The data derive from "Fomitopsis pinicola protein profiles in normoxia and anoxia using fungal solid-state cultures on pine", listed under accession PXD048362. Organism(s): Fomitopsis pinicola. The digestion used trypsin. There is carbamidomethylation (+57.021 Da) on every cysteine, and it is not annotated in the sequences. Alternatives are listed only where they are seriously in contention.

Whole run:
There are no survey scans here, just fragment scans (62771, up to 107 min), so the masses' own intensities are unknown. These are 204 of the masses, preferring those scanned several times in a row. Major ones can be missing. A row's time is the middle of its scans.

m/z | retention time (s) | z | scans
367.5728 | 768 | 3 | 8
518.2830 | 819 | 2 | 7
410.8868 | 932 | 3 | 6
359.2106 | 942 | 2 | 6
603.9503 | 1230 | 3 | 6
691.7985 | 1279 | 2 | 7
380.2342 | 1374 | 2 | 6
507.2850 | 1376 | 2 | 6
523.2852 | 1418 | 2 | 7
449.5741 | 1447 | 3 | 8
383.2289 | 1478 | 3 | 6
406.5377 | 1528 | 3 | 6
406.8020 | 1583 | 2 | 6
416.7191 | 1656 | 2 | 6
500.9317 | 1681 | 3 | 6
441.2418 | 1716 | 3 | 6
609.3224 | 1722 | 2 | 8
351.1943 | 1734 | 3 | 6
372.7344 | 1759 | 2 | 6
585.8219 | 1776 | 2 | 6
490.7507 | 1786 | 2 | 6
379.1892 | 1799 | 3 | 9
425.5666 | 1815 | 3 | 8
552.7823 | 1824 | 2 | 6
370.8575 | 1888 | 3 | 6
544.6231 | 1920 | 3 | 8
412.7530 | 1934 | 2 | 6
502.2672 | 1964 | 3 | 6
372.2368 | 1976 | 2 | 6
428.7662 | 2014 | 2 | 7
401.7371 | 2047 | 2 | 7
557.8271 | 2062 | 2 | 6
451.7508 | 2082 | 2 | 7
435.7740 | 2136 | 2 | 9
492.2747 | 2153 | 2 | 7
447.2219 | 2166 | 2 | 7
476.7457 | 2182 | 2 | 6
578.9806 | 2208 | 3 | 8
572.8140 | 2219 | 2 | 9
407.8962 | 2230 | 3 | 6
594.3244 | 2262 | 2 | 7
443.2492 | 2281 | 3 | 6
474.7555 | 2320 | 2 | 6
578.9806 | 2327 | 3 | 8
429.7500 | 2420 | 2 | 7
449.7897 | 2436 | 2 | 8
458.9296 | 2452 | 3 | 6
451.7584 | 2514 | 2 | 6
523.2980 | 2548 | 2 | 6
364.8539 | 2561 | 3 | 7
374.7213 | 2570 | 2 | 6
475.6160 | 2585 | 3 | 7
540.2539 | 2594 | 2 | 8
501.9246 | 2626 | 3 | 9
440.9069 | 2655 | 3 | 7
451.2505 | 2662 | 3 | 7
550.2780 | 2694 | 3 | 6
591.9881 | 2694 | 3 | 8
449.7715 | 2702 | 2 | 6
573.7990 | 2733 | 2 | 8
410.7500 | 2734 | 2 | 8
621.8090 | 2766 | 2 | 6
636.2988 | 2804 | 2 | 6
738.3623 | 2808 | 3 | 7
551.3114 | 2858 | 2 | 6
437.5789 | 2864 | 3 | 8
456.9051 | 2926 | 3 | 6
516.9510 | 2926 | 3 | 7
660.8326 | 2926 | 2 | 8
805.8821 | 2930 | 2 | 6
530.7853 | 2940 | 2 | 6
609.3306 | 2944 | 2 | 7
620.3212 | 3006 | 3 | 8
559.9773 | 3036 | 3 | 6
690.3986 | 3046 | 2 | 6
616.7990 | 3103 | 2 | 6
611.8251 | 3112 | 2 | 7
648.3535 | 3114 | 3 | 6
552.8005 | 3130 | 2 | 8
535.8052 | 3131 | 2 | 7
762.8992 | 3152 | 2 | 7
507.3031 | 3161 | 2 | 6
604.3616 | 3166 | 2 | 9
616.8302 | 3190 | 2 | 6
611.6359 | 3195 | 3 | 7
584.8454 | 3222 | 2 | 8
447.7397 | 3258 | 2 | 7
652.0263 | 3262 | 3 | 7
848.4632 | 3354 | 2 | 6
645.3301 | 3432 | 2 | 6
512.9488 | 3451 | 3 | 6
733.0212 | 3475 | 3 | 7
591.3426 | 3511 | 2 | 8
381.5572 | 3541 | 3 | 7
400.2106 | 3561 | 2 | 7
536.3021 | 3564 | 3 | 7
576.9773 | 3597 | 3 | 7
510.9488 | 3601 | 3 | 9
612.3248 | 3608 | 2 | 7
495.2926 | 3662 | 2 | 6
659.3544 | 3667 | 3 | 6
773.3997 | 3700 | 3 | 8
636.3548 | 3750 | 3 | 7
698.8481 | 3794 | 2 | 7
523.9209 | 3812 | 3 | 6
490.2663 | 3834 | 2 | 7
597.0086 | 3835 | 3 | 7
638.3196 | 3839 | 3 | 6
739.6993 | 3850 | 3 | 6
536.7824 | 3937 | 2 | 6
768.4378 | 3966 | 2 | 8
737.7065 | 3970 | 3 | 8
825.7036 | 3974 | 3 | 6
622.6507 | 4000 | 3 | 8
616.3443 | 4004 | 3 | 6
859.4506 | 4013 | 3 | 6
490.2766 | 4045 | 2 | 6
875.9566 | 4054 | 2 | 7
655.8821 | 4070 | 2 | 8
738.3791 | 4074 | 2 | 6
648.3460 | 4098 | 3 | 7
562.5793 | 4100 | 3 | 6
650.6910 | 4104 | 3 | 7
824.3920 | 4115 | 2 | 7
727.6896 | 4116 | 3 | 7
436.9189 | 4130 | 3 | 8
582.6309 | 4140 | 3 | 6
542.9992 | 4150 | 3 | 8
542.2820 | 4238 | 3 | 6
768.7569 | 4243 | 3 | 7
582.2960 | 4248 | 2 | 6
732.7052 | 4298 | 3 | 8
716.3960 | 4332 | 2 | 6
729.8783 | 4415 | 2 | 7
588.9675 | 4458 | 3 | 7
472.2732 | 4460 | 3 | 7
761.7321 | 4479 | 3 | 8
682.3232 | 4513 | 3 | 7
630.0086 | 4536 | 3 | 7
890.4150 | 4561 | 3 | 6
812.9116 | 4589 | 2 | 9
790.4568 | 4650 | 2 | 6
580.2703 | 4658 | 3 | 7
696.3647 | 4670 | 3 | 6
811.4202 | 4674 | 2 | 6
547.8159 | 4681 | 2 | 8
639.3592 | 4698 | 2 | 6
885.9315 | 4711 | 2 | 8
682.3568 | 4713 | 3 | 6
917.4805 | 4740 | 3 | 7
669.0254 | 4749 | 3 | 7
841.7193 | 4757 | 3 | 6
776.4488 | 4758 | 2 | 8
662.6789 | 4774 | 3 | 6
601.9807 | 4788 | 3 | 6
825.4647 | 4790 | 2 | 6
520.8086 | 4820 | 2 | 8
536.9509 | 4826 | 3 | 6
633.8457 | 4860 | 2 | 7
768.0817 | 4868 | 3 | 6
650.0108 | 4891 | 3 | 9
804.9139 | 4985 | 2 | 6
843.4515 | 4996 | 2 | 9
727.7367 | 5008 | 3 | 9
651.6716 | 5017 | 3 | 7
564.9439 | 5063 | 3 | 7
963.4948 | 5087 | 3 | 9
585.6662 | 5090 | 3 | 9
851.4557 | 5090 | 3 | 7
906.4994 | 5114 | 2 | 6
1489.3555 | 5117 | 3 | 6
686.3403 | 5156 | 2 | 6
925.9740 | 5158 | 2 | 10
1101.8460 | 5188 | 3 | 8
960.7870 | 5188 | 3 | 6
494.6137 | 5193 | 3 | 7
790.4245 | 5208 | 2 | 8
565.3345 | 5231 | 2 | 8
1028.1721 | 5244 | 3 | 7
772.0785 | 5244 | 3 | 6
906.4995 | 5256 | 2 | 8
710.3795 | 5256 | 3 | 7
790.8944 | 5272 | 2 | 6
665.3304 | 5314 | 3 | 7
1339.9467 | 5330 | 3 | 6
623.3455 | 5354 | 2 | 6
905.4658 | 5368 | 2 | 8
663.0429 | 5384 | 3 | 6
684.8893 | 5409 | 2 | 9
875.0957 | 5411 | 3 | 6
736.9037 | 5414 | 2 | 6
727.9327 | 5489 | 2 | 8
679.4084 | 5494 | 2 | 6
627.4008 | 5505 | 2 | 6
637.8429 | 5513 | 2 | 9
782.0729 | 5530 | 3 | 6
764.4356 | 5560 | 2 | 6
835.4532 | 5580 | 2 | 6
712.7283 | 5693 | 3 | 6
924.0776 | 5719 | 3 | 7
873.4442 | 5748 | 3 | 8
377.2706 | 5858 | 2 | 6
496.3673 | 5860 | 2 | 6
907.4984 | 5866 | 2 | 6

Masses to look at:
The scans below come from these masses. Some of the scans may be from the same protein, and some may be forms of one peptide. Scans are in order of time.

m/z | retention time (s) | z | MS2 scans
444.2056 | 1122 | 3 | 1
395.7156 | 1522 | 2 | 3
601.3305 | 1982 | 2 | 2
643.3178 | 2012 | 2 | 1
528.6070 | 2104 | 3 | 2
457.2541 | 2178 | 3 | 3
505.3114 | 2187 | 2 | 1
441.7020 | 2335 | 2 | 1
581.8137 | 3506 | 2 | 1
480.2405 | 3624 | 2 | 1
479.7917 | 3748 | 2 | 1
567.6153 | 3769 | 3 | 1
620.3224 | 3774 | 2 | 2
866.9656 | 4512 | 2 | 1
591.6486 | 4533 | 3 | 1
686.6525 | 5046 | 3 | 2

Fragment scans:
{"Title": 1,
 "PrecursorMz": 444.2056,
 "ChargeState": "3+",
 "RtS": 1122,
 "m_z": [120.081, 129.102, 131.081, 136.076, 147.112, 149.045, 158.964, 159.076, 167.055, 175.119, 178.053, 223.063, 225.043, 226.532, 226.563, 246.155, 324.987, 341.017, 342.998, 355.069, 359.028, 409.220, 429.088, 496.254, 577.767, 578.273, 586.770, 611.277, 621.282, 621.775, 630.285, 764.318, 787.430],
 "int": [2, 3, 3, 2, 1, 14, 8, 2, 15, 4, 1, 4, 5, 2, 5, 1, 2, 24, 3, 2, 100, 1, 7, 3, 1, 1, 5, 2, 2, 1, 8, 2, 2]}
Suggested sequence: ASFREEDSYAR
Assignment confidence: near certain
Fragment ions:
imm F	120.081
a2	131.081
imm Y	136.076
b2	159.076
y1	175.119
y2	246.155
y3	409.220
y4	496.254
y9-H2O²⁺	577.767
y9-H2O²⁺ isotope	578.273
y9²⁺	586.770
y5	611.277
y10-H2O²⁺	621.282
y10-NH3²⁺	621.775
y10²⁺	630.285

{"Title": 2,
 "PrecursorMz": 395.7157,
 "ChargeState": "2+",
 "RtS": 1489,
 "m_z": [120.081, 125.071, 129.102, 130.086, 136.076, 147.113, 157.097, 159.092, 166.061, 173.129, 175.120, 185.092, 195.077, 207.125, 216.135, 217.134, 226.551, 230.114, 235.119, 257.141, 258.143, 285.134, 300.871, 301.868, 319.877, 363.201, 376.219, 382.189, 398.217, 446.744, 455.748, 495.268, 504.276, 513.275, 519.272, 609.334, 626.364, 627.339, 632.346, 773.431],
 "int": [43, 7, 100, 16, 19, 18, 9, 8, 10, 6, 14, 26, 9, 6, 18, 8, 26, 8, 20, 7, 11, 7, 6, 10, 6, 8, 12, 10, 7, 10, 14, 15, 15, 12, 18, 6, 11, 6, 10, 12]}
Suggested sequence: ASLCALR
Assignment confidence: very likely
Fragment ions:
y1	175.120
y4	519.272
y5	632.346

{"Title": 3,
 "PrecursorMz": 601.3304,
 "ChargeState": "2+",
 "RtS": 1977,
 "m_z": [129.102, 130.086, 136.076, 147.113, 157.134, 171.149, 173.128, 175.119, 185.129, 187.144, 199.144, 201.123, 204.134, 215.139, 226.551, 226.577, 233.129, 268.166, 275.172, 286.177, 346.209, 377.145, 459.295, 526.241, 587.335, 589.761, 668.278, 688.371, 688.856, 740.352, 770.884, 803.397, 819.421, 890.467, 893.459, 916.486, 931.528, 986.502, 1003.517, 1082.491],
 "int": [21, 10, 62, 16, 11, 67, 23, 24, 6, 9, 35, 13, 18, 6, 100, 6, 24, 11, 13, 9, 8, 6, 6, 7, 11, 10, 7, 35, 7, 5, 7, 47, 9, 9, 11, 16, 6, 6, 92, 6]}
Suggested sequence: VVSIDTNAVQR
Assignment confidence: near certain
Fragment ions:
a2	171.149
internal SI-CO	173.128
y1	175.119
b2	199.144
internal SI	201.123
b3-H2O	268.166
b3	286.177
y5	587.335
y6	688.371
y7	803.397
y8	916.486
y9-NH3	986.502
y9	1003.517

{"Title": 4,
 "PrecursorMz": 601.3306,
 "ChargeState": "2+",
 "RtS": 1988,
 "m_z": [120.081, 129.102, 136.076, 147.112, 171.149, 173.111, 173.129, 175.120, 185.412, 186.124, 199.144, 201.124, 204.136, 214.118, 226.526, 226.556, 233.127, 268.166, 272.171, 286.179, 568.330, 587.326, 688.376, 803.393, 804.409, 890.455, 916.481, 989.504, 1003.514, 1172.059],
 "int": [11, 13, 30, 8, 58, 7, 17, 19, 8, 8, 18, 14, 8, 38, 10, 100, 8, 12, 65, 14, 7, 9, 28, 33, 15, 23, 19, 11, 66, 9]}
Same precursor as scan 3 and at about the same time. Recurring here: that scan's b2, b3, y1, y5, y6, y7, y8 and y9.
Suggested sequence: VVSIDTNAVQR
Assignment confidence: near certain
Fragment ions:
a2	171.149
internal SI-CO	173.129
y1	175.120
b2	199.144
internal SI	201.124
b3-H2O	268.166
b3	286.179
y5	587.326
y6	688.376
y7	803.393
y8	916.481
y9	1003.514

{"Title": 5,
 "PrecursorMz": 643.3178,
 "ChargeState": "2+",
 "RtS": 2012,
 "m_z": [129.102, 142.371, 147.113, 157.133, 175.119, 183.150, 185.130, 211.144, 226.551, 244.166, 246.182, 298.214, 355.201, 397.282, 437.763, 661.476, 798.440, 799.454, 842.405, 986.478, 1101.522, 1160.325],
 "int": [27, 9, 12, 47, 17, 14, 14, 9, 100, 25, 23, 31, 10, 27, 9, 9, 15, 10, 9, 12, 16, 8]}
Suggested sequence: AIDDNGDVIEPK
Assignment confidence: very likely
Fragment ions:
y1-H2O	129.102
y1	147.113
a2	157.133
b2	185.130
y2	244.166
y3-H2O	355.201
y9	986.478
y10	1101.522

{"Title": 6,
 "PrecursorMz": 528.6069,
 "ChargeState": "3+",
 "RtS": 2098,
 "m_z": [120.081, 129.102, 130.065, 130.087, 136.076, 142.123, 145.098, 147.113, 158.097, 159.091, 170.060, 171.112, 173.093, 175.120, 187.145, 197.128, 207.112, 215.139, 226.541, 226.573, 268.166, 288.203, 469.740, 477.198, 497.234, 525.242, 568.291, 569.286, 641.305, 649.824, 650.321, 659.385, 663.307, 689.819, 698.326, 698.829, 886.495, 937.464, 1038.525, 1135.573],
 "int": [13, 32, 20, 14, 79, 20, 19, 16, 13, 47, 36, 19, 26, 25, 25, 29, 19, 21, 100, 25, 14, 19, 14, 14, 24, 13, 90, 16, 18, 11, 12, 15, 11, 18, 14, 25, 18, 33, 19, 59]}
Suggested sequence: LTAYPTYDKNELR
Assignment confidence: near certain
Fragment ions:
imm Y	136.076
internal TA-CO	145.098
internal TA	173.093
y1	175.120
a2	187.145
b2-H2O	197.128
b2	215.139
b3-H2O	268.166
y2	288.203
internal PTYD	477.198
y9²⁺	568.291
y10-NH3²⁺	641.305
y10²⁺	649.824
y10²⁺ isotope	650.321
y5	659.385
y7	937.464
y8	1038.525
y9	1135.573

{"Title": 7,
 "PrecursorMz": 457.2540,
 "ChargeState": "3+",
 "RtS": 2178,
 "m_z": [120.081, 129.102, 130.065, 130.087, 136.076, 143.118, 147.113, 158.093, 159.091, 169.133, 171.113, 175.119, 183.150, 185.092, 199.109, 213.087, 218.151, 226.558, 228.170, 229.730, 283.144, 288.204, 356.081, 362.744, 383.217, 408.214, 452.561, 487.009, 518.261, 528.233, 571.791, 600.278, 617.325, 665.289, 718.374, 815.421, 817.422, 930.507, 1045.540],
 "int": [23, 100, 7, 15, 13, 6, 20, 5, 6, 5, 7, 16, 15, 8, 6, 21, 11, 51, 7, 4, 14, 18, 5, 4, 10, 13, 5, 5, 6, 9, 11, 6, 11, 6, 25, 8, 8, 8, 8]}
Suggested sequence: KVPDLSDHFIAK
Assignment confidence: near certain
Fragment ions:
imm F	120.081
y1-H2O	129.102
y1-NH3	130.087
y1	147.113
y2	218.151
b2	228.170
internal PDLSD	528.233
y10²⁺	571.791
internal PDLSDH	665.289
y7	817.422
y8	930.507
y9	1045.540

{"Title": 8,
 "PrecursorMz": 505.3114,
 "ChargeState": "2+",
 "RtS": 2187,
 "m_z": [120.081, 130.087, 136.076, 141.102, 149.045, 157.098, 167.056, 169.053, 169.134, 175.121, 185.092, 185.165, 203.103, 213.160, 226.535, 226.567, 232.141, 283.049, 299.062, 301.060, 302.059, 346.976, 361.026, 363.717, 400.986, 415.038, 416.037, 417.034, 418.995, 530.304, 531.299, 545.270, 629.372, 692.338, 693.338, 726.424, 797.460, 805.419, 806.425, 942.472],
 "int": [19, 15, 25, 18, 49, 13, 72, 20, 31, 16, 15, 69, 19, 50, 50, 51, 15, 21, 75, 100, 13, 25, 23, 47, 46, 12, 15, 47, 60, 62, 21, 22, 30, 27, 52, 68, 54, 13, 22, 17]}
Suggested sequence: VIAPVGANIR
Assignment confidence: near certain
Fragment ions:
y1	175.121
a2	185.165
b2	213.160
y7²⁺	363.717
y5	530.304
y6	629.372
y7	726.424
y8	797.460

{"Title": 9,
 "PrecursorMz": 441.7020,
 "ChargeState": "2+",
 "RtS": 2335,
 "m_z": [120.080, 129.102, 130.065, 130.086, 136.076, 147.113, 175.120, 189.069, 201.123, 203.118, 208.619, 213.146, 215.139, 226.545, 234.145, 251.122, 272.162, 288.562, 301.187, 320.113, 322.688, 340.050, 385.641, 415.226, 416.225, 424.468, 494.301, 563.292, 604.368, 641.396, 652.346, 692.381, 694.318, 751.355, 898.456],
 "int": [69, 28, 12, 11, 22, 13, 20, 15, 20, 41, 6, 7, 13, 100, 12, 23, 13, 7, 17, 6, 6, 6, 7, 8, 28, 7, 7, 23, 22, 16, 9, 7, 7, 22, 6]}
Suggested sequence: MGMFPSGR
Assignment confidence: near certain
Fragment ions:
imm F	120.080
y1	175.120
b2	189.069
y4²⁺	208.619
b3	320.113
y4	416.225
y5	563.292
y7	751.355

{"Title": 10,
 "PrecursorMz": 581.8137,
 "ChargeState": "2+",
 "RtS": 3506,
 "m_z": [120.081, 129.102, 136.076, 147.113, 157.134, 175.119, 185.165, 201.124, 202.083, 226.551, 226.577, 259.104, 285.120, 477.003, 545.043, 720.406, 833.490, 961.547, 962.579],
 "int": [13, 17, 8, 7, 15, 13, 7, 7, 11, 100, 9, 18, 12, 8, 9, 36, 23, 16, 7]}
Suggested sequence: SNGALGEVFIR
Assignment confidence: near certain
Fragment ions:
imm F	120.081
y1	175.119
b2	202.083
b3	259.104
y6	720.406
y7	833.490
y9	961.547

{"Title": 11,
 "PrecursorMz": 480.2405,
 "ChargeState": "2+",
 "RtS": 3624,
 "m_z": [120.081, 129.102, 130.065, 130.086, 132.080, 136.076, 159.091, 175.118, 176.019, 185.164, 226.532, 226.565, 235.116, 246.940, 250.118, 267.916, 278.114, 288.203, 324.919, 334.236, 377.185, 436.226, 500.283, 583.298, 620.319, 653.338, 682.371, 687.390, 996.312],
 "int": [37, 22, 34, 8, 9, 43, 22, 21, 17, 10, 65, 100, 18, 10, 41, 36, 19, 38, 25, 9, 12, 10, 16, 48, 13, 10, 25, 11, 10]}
Suggested sequence: NYVFGFGR
Assignment confidence: near certain
Fragment ions:
imm F	120.081
imm Y	136.076
y1	175.118
a2	250.118
b2	278.114
b3	377.185
y4	436.226
y5	583.298
y6	682.371

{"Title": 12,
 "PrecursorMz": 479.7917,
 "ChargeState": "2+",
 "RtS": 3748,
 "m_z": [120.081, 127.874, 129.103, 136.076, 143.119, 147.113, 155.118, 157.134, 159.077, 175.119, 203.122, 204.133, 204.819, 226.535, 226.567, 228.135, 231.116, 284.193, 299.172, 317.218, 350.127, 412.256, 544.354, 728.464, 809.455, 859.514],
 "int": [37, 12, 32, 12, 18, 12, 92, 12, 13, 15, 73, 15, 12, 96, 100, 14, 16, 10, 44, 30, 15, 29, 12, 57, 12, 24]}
Suggested sequence: VMAINILGK
Assignment confidence: near certain
Fragment ions:
y1-H2O	129.103
y1	147.113
a2	203.122
y2	204.133
b2	231.116
internal AIN	299.172
y3	317.218
internal AINI	412.256
y5	544.354
y7	728.464
y8	859.514

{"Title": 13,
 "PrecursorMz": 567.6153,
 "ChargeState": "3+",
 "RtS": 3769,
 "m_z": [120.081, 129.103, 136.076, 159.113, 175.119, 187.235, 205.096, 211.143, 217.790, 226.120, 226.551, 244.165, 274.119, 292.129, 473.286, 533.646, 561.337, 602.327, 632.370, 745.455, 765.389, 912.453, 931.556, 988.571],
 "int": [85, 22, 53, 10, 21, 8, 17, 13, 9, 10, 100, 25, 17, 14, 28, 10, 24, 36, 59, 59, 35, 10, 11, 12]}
Suggested sequence: M(+15.99)ADKLVDFYEANLR
Assignment confidence: very likely
Fragment ions:
imm F	120.081
imm Y	136.076
y1	175.119
y4	473.286
y5	602.327
y6	765.389
y7	912.453
Probable co-eluting peptide: FGSVLATALTR, charge 2, m/z 568.33; its peaks: b2 205.096, b3 292.129, y5 561.337, y6 632.370, y7 745.455, y9 931.556

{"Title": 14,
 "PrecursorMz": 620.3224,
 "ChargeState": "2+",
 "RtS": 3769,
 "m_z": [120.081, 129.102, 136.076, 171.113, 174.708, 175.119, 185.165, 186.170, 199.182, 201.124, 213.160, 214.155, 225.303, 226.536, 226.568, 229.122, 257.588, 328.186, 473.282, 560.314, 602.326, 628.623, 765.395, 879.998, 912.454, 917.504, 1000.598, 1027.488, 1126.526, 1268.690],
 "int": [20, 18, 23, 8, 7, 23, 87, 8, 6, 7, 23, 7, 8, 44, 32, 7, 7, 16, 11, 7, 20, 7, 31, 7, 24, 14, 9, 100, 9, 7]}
Against scan 13, this peptide measures about 461.19 Da lighter. Shared peaks include scan 13's y1, y4, y5, y6 and y7.
Suggested sequence: LVDFYEANLR
Assignment confidence: near certain
Fragment ions:
imm F	120.081
imm Y	136.076
y1	175.119
a2	185.165
a2 isotope	186.170
b2	213.160
b3	328.186
y4	473.282
y5	602.326
y6	765.395
y7	912.454
y8	1027.488

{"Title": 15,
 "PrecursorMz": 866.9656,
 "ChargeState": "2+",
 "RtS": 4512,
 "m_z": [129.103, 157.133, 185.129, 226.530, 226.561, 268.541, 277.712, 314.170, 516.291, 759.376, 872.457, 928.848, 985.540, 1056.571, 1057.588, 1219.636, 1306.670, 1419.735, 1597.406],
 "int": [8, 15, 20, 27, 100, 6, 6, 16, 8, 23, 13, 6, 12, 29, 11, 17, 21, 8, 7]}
Suggested sequence: ALELSYALINEQNVR
Assignment confidence: near certain
Fragment ions:
a2	157.133
b2	185.129
b3	314.170
y4	516.291
y6	759.376
y7	872.457
y8	985.540
y9	1056.571
y10	1219.636
y11	1306.670
y12	1419.735

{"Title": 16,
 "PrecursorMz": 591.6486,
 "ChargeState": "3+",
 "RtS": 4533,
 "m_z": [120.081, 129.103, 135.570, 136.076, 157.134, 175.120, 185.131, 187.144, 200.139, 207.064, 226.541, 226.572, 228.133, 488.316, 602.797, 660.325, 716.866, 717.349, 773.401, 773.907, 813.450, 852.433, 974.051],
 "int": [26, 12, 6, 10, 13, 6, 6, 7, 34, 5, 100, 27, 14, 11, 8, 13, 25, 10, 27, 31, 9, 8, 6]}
Suggested sequence: NIILDCLRDGDISIR
Assignment confidence: very likely
Fragment ions:
y1	175.120
a2	200.139
b2	228.133
y4	488.316
y10²⁺	602.797
y11²⁺	660.325
y12²⁺	716.866
y13²⁺	773.401
y13²⁺ isotope	773.907

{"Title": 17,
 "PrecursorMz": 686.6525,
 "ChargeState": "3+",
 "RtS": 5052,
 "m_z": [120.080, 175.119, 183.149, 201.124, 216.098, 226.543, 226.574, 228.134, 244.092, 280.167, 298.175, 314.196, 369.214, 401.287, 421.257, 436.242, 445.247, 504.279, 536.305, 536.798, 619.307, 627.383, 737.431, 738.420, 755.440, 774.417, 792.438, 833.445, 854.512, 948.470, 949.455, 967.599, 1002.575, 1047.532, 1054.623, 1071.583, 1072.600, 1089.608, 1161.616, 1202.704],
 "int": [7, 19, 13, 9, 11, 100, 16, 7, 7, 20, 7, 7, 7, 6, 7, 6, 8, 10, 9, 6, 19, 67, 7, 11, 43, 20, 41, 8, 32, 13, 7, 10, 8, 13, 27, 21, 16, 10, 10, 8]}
Suggested sequence: NEDTWDHLVDTIDTVER
Assignment confidence: very likely
Fragment ions:
y1	175.119
a2	216.098
b2	244.092
y4	504.279
y5	619.307
y7	833.445
y8	948.470
y9	1047.532
Probable co-eluting peptide: GLIHLNGSPISLVQPEILR, charge 3, m/z 686.07; its peaks: y3 401.287, b4 421.257, y5 627.383, y6 755.440, b8 792.438, y7 854.512, y8 967.599, b10 1002.575, y9 1054.623, b11 1089.608

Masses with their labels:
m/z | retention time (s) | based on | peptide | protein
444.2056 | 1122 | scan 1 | ASFREEDSYAR | AP-1 complex subunit gamma (S8E7K4)
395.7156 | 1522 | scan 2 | ASLCALR | AP-1 complex subunit gamma (S8E7K4)
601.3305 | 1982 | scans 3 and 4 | VVSIDTNAVQR | AP-1 complex subunit gamma (S8E7K4)
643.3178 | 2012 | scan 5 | AIDDNGDVIEPK | Cytochrome P450 (S8EKV0)
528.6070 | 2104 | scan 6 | LTAYPTYDKNELR | AP-1 complex subunit gamma (S8E7K4)
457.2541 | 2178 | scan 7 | KVPDLSDHFIAK | AP-1 complex subunit gamma (S8E7K4)
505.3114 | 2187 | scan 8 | VIAPVGANIR | AP-1 complex subunit gamma (S8E7K4)
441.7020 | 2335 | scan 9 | MGMFPSGR | Chromo domain-containing protein (S8FHU1)
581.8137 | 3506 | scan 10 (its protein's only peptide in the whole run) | SNGALGEVFIR | Sm protein F (A0A165SXT4) (rests on one peptide)
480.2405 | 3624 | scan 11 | NYVFGFGR | Cytochrome P450 (S8EKV0)
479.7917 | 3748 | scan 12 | VMAINILGK | AP-1 complex subunit gamma (S8E7K4)
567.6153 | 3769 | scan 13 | M(+15.99)ADKLVDFYEANLR | Chromo domain-containing protein (S8FHU1)
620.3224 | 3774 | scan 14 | LVDFYEANLR | Chromo domain-containing protein (S8FHU1)
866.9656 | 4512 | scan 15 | ALELSYALINEQNVR | AP-1 complex subunit gamma (S8E7K4)
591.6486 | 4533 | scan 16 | NIILDCLRDGDISIR | AP-1 complex subunit gamma (S8E7K4)
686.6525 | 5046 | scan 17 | NEDTWDHLVDTIDTVER | Chromo domain-containing protein (S8FHU1)

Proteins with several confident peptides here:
- Scans 1, 2, 3, 4, 6, 7, 8, 12, 15 and 16: 9 peptides of AP-1 complex subunit gamma (FOMPIDRAFT_1023632, S8E7K4, Fomitopsis schrenkii). These scans cover residues 35-45, 156-162, 166-177, 306-314, 334-344, 347-361, 364-378, 723-735 and 799-808 of its 839 residues.
- Scans 5 and 11: 2 peptides of Cytochrome P450 (FOMPIDRAFT_1112479, S8EKV0, Fomitopsis schrenkii). These scans cover residues 439-446 and 475-486 of its 523 residues.
- Scans 9, 13, 14 and 17: 4 peptides of Chromo domain-containing protein (FOMPIDRAFT_1121337, S8FHU1, Fomitopsis schrenkii). These scans cover residues 28-35, 175-191 and 220-233 of its 241 residues.